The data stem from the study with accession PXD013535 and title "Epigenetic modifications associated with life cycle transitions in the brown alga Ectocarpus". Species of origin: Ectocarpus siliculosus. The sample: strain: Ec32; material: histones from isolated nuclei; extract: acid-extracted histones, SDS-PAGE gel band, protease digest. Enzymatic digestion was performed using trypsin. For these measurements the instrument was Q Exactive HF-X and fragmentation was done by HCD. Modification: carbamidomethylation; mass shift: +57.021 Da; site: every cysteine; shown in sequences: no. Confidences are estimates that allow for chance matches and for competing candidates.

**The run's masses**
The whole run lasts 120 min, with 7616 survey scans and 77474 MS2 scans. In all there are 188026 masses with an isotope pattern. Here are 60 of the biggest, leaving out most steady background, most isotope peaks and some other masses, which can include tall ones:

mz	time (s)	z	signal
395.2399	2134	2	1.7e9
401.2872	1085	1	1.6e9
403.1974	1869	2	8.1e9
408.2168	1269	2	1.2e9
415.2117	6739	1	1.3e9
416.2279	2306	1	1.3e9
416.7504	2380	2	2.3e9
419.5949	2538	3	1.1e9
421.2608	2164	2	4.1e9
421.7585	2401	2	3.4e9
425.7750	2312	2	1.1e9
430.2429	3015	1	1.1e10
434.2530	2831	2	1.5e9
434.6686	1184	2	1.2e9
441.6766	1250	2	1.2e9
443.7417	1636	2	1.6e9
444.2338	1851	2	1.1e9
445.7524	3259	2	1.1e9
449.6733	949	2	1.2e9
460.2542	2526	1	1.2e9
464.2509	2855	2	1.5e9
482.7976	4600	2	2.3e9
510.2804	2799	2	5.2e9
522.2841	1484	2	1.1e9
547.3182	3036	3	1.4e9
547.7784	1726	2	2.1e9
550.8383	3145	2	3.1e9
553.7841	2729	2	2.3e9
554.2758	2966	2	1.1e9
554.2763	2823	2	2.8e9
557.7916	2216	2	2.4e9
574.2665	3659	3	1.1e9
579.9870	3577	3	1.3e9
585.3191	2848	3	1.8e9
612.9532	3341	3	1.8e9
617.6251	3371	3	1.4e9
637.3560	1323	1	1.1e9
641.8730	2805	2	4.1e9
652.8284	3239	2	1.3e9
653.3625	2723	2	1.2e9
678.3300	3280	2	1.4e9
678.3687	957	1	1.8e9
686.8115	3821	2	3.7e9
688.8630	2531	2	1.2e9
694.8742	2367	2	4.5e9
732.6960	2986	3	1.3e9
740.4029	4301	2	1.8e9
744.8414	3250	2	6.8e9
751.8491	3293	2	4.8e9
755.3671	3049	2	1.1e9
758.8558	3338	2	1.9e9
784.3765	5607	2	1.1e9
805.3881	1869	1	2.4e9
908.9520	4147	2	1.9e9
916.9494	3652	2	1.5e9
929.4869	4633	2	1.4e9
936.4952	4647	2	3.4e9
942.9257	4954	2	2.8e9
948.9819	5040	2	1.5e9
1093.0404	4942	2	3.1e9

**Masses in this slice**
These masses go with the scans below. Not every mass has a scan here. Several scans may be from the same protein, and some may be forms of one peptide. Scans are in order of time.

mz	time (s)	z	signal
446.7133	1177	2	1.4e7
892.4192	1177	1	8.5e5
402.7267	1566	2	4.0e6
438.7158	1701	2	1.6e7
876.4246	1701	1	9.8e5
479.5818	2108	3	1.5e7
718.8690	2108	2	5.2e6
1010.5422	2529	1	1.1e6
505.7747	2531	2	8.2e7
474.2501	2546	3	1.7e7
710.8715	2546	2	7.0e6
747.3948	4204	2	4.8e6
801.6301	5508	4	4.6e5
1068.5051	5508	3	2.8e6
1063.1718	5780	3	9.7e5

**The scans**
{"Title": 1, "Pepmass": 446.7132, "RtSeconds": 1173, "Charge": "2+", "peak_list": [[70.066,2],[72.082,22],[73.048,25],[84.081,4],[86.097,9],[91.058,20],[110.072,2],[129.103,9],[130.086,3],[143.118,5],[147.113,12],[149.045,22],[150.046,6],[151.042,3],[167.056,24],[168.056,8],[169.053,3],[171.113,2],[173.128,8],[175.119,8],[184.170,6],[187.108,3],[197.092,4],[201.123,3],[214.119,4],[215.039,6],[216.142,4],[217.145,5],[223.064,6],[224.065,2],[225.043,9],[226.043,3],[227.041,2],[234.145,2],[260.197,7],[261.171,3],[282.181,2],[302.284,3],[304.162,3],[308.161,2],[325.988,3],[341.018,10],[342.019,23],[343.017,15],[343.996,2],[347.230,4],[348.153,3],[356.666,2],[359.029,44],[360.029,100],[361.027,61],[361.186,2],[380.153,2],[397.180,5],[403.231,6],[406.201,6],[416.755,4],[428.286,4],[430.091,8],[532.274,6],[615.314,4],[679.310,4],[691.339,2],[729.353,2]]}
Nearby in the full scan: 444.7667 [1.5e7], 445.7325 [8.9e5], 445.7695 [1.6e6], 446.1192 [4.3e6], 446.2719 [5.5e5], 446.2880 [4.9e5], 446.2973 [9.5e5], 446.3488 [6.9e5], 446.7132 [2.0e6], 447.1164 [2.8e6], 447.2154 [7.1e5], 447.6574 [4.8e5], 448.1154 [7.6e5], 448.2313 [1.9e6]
Peak identities:
| m/z | ion |
|---|---|
| 175.119 | y1 |
| 304.162 | y2 |
| 403.231 | y3 |
| 532.274 | y4 |
| 679.310 | y5 |
| 397.180 | y6++ |
| 214.119 | b2 |
| 615.314 | y5-CH4SO |
| 729.353 | y6-CH4SO |
| 197.092 | b2-NH3 |
| 72.082 | V immonium |
Candidates, best first: {"VNM[+15.9949]EVER": 0.90}

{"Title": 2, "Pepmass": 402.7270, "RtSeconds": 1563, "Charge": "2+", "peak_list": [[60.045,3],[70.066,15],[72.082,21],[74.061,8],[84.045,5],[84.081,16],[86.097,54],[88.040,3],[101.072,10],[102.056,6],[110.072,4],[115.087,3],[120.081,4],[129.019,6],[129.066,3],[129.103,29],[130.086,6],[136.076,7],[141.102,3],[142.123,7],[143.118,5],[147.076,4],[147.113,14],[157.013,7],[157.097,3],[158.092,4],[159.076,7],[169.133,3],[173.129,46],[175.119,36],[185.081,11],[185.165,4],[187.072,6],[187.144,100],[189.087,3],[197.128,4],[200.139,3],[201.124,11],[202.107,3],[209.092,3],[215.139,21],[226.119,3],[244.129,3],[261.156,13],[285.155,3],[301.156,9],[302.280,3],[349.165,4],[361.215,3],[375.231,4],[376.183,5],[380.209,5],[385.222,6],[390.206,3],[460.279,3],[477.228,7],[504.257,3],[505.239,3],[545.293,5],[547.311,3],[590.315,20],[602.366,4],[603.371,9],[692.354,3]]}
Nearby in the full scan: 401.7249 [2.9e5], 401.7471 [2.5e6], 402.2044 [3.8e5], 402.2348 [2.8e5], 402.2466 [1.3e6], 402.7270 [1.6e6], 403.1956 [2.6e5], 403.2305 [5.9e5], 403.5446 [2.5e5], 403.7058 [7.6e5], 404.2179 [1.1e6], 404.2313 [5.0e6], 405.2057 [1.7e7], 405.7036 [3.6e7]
Peak identities:
| m/z | ion |
|---|---|
| 147.113 | y1 |
| 261.156 | y2 |
| 376.183 | y3 |
| 477.228 | y4 |
| 590.315 | y5 |
| 215.139 | b2 |
| 129.103 | y1-H2O |
| 130.086 | y1-NH3 |
| 244.129 | y2-NH3 |
| 197.128 | b2-H2O |
| 74.061 | a1 |
| 187.144 | a2 |
| 84.081 | K-NH3 immonium |
| 86.097 | L/I immonium |
| 88.040 | D immonium |
Candidates, best first: {"TILTDNK": 0.60, "TLLTDNK": 0.25, "something else": 0.15}

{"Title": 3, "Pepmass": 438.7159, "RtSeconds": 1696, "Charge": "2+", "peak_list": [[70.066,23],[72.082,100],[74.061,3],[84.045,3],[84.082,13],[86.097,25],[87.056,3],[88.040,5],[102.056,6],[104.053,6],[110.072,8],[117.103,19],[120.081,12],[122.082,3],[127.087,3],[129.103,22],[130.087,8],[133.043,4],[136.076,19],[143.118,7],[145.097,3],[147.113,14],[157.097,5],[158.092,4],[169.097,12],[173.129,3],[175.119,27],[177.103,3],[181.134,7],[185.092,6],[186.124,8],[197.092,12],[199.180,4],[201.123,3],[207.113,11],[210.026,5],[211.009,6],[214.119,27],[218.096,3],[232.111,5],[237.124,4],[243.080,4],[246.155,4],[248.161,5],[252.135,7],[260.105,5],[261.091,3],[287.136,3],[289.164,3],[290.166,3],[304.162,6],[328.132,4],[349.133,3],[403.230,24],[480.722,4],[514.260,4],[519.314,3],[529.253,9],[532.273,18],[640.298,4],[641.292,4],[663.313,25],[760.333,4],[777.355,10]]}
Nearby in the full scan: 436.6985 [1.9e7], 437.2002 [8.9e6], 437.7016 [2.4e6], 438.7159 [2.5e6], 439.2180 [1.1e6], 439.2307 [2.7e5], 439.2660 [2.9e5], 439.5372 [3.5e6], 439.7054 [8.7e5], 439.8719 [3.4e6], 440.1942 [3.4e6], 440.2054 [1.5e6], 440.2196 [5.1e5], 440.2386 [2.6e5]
Against scan 1, this peptide measures about 15.99 Da lighter. Shared peaks include scan 1's b2, y1, y2, y3 and y4. Shifted by that mass: that scan's y5 to 663.313.
Peak identities:
| m/z | ion |
|---|---|
| 175.119 | y1 |
| 304.162 | y2 |
| 403.230 | y3 |
| 532.273 | y4 |
| 663.313 | y5 |
| 777.355 | y6 |
| 214.119 | b2 |
| 158.092 | y1-NH3 |
| 287.136 | y2-NH3 |
| 514.260 | y4-H2O |
| 760.333 | y6-NH3 |
| 197.092 | b2-NH3 |
| 328.132 | b3-NH3 |
| 186.124 | a2 |
| 243.080 | int ME-H2O |
| 261.091 | int ME |
| 72.082 | V immonium |
| 84.045 | E-H2O immonium |
| 87.056 | N immonium |
| 102.056 | E immonium |
| 104.053 | M immonium |
Candidates, best first: {"VNMEVER": 0.99}

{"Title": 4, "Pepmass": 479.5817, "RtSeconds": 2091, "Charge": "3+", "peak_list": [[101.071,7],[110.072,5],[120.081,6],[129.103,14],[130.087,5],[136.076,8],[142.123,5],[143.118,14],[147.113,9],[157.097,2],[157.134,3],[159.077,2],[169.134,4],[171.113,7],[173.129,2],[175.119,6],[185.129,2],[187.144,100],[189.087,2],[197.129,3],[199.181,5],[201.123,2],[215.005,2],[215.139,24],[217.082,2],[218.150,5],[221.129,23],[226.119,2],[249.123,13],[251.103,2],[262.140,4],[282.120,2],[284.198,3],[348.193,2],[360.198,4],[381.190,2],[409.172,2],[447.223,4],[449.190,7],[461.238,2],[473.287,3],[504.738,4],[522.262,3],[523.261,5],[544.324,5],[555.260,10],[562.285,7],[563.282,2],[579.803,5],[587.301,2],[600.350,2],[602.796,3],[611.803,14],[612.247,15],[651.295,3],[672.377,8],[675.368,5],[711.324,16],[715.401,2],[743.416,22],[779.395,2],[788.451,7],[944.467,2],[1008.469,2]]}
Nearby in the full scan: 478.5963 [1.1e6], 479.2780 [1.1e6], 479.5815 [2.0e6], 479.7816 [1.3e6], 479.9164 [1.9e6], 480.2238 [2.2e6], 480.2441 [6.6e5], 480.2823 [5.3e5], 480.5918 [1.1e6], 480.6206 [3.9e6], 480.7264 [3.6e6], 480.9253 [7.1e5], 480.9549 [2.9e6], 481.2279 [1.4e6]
Peak identities:
| m/z | ion |
|---|---|
| 147.113 | y1 |
| 262.140 | y2 |
| 409.172 | y3 |
| 522.262 | y4 |
| 651.295 | y5 |
| 779.395 | y6 |
| 447.223 | y7++ |
| 1008.469 | y8 |
| 504.738 | y8++ |
| 555.260 | y9++ |
| 611.803 | y10++ |
| 215.139 | b2 |
| 129.103 | y1-H2O |
| 130.087 | y1-NH3 |
| 587.301 | y5-CH4SO |
| 715.401 | y6-CH4SO |
| 944.467 | y8-CH4SO |
| 523.261 | y9-CH4SO++ |
| 579.803 | y10-CH4SO++ |
| 602.796 | y10-H2O++ |
| 197.129 | b2-H2O |
| 187.144 | a2 |
| 189.087 | int TD-CO |
| 217.082 | int TD |
Candidates, best first: {"TILTDNKELM[+15.9949]DK": 0.99}

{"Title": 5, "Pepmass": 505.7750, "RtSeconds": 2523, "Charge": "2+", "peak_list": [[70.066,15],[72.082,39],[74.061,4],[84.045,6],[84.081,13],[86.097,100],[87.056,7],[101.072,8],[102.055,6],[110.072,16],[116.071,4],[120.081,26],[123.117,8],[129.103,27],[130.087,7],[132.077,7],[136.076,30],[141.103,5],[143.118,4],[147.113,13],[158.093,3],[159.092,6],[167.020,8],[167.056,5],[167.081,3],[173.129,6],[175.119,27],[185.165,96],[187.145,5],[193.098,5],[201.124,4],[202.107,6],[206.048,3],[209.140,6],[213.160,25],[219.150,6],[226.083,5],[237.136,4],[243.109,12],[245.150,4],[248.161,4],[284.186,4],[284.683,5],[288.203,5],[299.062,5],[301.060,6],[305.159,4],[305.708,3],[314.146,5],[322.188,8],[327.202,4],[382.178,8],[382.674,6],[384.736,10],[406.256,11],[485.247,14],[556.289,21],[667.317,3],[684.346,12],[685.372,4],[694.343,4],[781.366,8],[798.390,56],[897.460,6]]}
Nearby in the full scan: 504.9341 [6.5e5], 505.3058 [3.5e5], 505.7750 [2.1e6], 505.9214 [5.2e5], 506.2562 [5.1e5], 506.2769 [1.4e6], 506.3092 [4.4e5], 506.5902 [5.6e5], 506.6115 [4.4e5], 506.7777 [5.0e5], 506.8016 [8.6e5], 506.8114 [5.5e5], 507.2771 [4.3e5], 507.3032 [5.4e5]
Peak identities:
| m/z | ion |
|---|---|
| 175.119 | y1 |
| 322.188 | y2 |
| 485.247 | y3 |
| 556.289 | y4 |
| 684.346 | y5 |
| 798.390 | y6 |
| 897.460 | y7 |
| 213.160 | b2 |
| 327.202 | b3 |
| 158.093 | y1-NH3 |
| 305.159 | y2-NH3 |
| 667.317 | y5-NH3 |
| 781.366 | y6-NH3 |
| 185.165 | a2 |
| 243.109 | int NQ |
| 314.146 | int NQA |
| 382.178 | int AYF |
| 72.082 | V immonium |
| 84.045 | Q-NH3 immonium |
| 86.097 | L/I immonium |
| 87.056 | N immonium |
| 101.072 | Q immonium |
| 120.081 | F immonium |
| 136.076 | Y immonium |
Candidates, best first: {"LVNQAYFR": 0.99}

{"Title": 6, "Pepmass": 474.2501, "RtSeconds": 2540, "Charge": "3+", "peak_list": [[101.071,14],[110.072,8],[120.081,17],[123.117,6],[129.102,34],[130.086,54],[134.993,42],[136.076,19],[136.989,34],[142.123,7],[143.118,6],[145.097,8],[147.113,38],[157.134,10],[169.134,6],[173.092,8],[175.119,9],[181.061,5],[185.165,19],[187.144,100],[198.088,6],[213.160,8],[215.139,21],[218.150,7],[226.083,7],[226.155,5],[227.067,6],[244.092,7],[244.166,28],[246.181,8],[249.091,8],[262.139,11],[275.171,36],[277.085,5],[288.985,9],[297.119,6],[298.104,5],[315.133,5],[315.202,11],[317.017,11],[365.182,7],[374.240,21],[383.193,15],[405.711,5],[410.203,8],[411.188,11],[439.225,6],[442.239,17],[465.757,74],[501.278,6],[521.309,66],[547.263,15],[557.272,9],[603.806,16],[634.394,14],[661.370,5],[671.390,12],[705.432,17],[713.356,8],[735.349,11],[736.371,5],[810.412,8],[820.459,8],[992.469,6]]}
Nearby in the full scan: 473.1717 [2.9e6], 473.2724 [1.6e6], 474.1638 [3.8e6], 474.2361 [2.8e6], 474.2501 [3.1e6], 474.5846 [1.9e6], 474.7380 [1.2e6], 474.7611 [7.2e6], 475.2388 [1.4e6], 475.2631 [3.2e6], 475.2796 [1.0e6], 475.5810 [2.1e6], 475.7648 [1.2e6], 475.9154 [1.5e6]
Against scan 4, this peptide measures about 15.99 Da lighter. The peaks in common include that scan's b2, y1 and y2. Shifted by that mass, divided by the ion's charge: that scan's y7++ to 439.225, y8 to 992.469, y9++ to 547.263, y10++ to 603.806.
Peak identities:
| m/z | ion |
|---|---|
| 147.113 | y1 |
| 262.139 | y2 |
| 439.225 | y7++ |
| 992.469 | y8 |
| 547.263 | y9++ |
| 603.806 | y10++ |
| 215.139 | b2 |
| 129.102 | y1-H2O |
| 130.086 | y1-NH3 |
| 187.144 | a2 |
Candidates, best first: {"TILTDNKELMDK": 0.99}
Probably mixed in: QDAIFVGAK [z=2] - y2 218.150, b2 244.092, y3 275.171, b3 315.133, y4 374.240, y5 521.309, y6 634.394, y7 705.432, y8 820.459

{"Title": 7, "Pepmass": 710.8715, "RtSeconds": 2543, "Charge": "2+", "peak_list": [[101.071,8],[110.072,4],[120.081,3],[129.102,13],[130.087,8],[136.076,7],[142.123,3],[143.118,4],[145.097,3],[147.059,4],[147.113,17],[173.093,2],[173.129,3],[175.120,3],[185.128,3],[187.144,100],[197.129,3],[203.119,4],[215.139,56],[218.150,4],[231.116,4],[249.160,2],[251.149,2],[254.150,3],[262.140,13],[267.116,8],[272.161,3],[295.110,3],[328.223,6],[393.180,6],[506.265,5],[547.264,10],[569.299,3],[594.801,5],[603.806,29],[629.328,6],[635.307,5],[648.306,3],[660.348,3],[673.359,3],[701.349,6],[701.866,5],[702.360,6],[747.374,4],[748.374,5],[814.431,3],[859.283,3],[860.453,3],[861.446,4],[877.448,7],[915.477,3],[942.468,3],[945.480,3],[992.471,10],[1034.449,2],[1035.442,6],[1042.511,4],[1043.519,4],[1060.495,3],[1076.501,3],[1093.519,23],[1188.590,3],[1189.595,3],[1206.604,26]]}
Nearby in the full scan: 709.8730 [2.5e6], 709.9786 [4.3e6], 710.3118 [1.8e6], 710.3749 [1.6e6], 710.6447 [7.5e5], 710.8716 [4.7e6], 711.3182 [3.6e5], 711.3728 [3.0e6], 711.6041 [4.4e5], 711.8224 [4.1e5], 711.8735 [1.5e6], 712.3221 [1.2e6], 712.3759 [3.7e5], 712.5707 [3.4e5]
The same neutral mass as scan 6, in a different charge state and at about the same time. The peaks in common include that scan's b2, y1, y2, y8, y9++ and y10++.
Peak identities:
| m/z | ion |
|---|---|
| 147.113 | y1 |
| 262.140 | y2 |
| 393.180 | y3 |
| 506.265 | y4 |
| 635.307 | y5 |
| 877.448 | y7 |
| 992.471 | y8 |
| 1093.519 | y9 |
| 547.264 | y9++ |
| 1206.604 | y10 |
| 603.806 | y10++ |
| 660.348 | y11++ |
| 215.139 | b2 |
| 328.223 | b3 |
| 915.477 | b8 |
| 129.102 | y1-H2O |
| 130.087 | y1-NH3 |
| 1076.501 | y9-NH3 |
| 1188.590 | y10-H2O |
| 594.801 | y10-H2O++ |
| 197.129 | b2-H2O |
| 187.144 | a2 |
| 701.866 | prec-H2O++ |
| 702.360 | prec-NH3++ |
| 1189.595 | y10-H2O isotope |
Candidates, best first: {"TILTDNKELMDK": 0.99}

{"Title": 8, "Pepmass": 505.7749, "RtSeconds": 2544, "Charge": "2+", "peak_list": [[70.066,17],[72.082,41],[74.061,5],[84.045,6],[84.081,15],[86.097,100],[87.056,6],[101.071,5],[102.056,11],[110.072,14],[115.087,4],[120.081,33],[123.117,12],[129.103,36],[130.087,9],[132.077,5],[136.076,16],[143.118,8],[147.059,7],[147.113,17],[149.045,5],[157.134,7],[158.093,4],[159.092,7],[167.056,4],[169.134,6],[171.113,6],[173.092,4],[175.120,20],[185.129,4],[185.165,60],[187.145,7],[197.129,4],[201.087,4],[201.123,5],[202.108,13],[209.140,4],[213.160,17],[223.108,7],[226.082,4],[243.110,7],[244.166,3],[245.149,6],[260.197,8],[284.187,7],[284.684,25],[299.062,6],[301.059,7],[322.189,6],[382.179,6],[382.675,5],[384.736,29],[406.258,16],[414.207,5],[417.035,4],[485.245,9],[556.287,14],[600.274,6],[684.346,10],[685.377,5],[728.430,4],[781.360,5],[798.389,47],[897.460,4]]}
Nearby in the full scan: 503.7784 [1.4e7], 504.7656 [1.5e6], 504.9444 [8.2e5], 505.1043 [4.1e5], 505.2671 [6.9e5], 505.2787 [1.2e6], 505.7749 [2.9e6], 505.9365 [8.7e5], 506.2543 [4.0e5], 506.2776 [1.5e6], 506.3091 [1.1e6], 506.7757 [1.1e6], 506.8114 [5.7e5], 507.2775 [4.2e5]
The same precursor as scan 5 and at about the same time. The peaks in common include that scan's b2, y1, y2, y3, y4, y5, y6 and y7.
Peak identities:
| m/z | ion |
|---|---|
| 175.120 | y1 |
| 322.189 | y2 |
| 485.245 | y3 |
| 556.287 | y4 |
| 684.346 | y5 |
| 798.389 | y6 |
| 897.460 | y7 |
| 213.160 | b2 |
| 158.093 | y1-NH3 |
| 781.360 | y6-NH3 |
| 185.165 | a2 |
| 243.110 | int NQ |
| 382.179 | int AYF |
| 72.082 | V immonium |
| 84.045 | Q-NH3 immonium |
| 86.097 | L/I immonium |
| 87.056 | N immonium |
| 101.071 | Q immonium |
| 120.081 | F immonium |
| 136.076 | Y immonium |
Candidates, best first: {"LVNQAYFR": 0.99}

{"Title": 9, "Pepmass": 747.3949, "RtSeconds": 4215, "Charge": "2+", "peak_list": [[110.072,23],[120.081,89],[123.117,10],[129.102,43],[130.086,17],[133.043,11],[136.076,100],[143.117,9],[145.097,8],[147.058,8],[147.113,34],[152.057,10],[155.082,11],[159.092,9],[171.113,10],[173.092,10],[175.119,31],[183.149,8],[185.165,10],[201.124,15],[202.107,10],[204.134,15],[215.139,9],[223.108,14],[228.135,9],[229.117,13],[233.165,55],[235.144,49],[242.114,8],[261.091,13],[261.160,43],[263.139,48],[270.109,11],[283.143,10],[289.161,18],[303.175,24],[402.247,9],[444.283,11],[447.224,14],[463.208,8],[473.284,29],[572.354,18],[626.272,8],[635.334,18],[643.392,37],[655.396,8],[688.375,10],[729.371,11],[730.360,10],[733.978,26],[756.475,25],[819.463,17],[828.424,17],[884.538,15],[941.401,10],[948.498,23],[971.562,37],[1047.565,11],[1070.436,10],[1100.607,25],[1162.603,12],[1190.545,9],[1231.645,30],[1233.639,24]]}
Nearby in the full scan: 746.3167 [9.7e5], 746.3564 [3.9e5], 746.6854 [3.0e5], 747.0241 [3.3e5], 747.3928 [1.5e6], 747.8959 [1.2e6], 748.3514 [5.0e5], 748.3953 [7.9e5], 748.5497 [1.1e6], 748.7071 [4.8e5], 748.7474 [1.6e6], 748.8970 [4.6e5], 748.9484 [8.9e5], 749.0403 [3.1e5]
Peak identities:
| m/z | ion |
|---|---|
| 175.119 | y1 |
| 289.161 | y3 |
| 402.247 | y4 |
| 473.284 | y5 |
| 572.354 | y6 |
| 643.392 | y7 |
| 756.475 | y8 |
| 884.538 | y9 |
| 971.562 | y10 |
| 1100.607 | y11 |
| 1231.645 | y12 |
| 263.139 | b2 |
| 235.144 | a2 |
| 228.135 | int LGG |
| 136.076 | Y immonium |
Candidates, best first: {"VYMESQLAVALGGR": 0.99}

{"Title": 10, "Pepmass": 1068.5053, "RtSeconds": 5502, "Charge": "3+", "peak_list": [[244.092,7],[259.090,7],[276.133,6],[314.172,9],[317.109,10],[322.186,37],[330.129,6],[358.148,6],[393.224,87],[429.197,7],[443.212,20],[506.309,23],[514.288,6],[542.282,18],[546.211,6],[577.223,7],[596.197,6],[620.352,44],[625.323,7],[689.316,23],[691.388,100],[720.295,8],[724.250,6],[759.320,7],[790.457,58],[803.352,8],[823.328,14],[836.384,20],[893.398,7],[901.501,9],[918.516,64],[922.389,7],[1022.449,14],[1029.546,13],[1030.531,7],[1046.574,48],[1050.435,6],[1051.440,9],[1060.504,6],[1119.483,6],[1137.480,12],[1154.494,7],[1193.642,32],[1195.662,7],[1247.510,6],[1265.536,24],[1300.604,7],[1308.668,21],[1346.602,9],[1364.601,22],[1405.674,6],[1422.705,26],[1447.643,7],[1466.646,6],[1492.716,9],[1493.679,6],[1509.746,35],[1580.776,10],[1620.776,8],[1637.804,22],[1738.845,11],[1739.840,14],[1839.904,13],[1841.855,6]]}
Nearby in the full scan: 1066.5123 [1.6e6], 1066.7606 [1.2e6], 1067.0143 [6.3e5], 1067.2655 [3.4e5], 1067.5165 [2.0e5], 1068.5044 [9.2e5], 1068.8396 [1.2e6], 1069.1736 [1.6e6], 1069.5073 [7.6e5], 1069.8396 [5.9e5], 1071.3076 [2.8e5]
Peak identities:
| m/z | ion |
|---|---|
| 322.186 | y2 |
| 393.224 | y3 |
| 506.309 | y4 |
| 620.352 | y5 |
| 691.388 | y6 |
| 790.457 | y7 |
| 918.516 | y8 |
| 1046.574 | y9 |
| 1193.642 | y10 |
| 1308.668 | y11 |
| 1422.705 | y12 |
| 1509.746 | y13 |
| 1580.776 | y14 |
| 1637.804 | y15 |
| 1738.845 | y16 |
| 1839.904 | y17 |
| 314.172 | b3 |
| 443.212 | b4 |
| 542.282 | b5 |
| 689.316 | b6 |
| 836.384 | b7 |
| 893.398 | b8 |
| 1022.449 | b9 |
| 1137.480 | b10 |
| 1265.536 | b11 |
| 1364.601 | b12 |
| 1029.546 | y9-NH3 |
| 1405.674 | y12-NH3 |
| 1492.716 | y13-NH3 |
| 1620.776 | y15-NH3 |
| 625.323 | b6-CH4SO |
| 1300.604 | b12-CH4SO |
| 1346.602 | b12-H2O |
| 1447.643 | b13-H2O |
| 514.288 | a5 |
| 244.092 | int DQ |
| 259.090 | int EE |
| 276.133 | int FQ |
| 317.109 | int SND |
| 330.129 | int AEE |
| 429.197 | int AEEV |
| 1739.840 | y16 isotope |
Candidates, best first: {"LAEEVM[+15.9949]FGEDQVTTGASNDFQQVANIAFR": 0.99}

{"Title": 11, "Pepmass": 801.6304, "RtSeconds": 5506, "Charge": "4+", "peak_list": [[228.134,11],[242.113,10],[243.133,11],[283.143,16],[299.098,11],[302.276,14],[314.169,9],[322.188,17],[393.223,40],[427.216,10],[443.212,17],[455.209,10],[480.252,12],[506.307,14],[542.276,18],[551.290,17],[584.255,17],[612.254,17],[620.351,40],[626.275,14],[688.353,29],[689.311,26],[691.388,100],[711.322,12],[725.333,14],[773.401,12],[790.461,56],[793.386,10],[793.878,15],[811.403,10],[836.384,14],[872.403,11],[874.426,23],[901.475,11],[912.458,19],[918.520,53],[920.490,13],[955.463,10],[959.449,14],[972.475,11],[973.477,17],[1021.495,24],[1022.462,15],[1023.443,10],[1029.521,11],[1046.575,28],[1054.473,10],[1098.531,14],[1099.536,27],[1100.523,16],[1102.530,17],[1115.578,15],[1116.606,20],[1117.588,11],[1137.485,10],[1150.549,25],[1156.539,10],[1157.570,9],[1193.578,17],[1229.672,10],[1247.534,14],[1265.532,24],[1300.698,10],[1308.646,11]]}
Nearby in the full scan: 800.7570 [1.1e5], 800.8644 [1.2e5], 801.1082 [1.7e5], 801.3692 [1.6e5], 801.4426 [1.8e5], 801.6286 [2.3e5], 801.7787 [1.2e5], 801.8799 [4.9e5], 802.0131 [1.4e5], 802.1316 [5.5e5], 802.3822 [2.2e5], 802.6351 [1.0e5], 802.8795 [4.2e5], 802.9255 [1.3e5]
The same neutral mass as scan 10, in a different charge state and at about the same time. Recurring here: scan 10's y3, y4, y5, y6, y7, y8, y9 and y11.
Peak identities:
| m/z | ion |
|---|---|
| 322.188 | y2 |
| 393.223 | y3 |
| 506.307 | y4 |
| 620.351 | y5 |
| 691.388 | y6 |
| 790.461 | y7 |
| 918.520 | y8 |
| 1046.575 | y9 |
| 1308.646 | y11 |
| 314.169 | b3 |
| 443.212 | b4 |
| 542.276 | b5 |
| 689.311 | b6 |
| 836.384 | b7 |
| 1022.462 | b9 |
| 1137.485 | b10 |
| 1265.532 | b11 |
| 901.475 | y8-NH3 |
| 1247.534 | b11-H2O |
| 228.134 | int QV |
Candidates, best first: {"LAEEVM[+15.9949]FGEDQVTTGASNDFQQVANIAFR": 0.99}

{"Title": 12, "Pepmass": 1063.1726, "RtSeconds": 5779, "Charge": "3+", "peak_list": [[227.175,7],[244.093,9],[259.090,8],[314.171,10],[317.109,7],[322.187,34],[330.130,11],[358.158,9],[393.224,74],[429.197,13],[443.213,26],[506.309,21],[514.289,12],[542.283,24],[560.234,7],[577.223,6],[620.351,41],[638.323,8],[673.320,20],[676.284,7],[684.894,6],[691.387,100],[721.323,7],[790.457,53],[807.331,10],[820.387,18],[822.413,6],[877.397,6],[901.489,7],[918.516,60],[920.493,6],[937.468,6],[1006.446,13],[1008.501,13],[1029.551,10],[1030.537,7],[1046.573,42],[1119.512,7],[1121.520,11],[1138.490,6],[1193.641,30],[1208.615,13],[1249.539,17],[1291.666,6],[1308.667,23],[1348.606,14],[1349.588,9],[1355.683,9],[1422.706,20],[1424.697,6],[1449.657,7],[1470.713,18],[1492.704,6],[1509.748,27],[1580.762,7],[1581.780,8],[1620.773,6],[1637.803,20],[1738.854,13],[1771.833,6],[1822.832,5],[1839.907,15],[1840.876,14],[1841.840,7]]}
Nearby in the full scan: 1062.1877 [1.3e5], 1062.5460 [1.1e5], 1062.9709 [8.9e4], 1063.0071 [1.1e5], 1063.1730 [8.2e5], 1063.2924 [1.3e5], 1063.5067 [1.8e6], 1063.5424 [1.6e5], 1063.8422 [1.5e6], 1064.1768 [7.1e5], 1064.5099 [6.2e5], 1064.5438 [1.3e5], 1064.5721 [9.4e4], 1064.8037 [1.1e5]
Compared with scan 11, this peptide measures about 16.00 Da lighter. Recurring here: that scan's y3, y4, y5, y6, y7, y8, y9 and y11. Shifted by that mass: scan 11's b6 to 673.320, b7 to 820.387, b9 to 1006.446, b11 to 1249.539.
Peak identities:
| m/z | ion |
|---|---|
| 322.187 | y2 |
| 393.224 | y3 |
| 506.309 | y4 |
| 620.351 | y5 |
| 691.387 | y6 |
| 790.457 | y7 |
| 918.516 | y8 |
| 1046.573 | y9 |
| 1193.641 | y10 |
| 1308.667 | y11 |
| 1422.706 | y12 |
| 1509.748 | y13 |
| 1637.803 | y15 |
| 1738.854 | y16 |
| 1839.907 | y17 |
| 314.171 | b3 |
| 443.213 | b4 |
| 542.283 | b5 |
| 673.320 | b6 |
| 820.387 | b7 |
| 1006.446 | b9 |
| 1249.539 | b11 |
| 1348.606 | b12 |
| 1449.657 | b13 |
| 901.489 | y8-NH3 |
| 1029.551 | y9-NH3 |
| 1492.704 | y13-NH3 |
| 1620.773 | y15-NH3 |
| 514.289 | a5 |
| 244.093 | int DQ |
| 259.090 | int EE |
| 317.109 | int SND |
| 330.130 | int AEE |
| 358.158 | int EEV |
| 429.197 | int AEEV |
Candidates, best first: {"LAEEVMFGEDQVTTGASNDFQQVANIAFR": 0.99}

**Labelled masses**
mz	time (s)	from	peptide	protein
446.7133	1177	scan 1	VNM[+15.9949]EVER	FTSH
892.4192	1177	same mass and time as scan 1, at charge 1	VNM[+15.9949]EVER	FTSH
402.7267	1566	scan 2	TILTDNK (I or L uncertain)	FTSH
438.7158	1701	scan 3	VNMEVER	FTSH
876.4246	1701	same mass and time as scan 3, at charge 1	VNMEVER	FTSH
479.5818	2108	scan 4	TILTDNKELM[+15.9949]DK	FTSH
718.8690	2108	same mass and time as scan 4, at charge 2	TILTDNKELM[+15.9949]DK	FTSH
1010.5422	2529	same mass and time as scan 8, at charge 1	LVNQAYFR	FTSH
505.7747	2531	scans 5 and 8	LVNQAYFR	FTSH
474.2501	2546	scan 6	TILTDNKELMDK	FTSH
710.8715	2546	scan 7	TILTDNKELMDK	FTSH
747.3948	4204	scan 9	VYMESQLAVALGGR	FTSH
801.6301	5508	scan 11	LAEEVM[+15.9949]FGEDQVTTGASNDFQQVANIAFR	FTSH
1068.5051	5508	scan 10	LAEEVM[+15.9949]FGEDQVTTGASNDFQQVANIAFR	FTSH
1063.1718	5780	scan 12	LAEEVMFGEDQVTTGASNDFQQVANIAFR	FTSH

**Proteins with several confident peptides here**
- Scans 1, 2, 3, 4, 5, 6, 7, 8, 9, 10, 11 and 12: 6 peptides of FtsH protease (FTSH, D8LBE1). These scans cover residues 580-622, 658-672 and 675-686 of its 738 residues.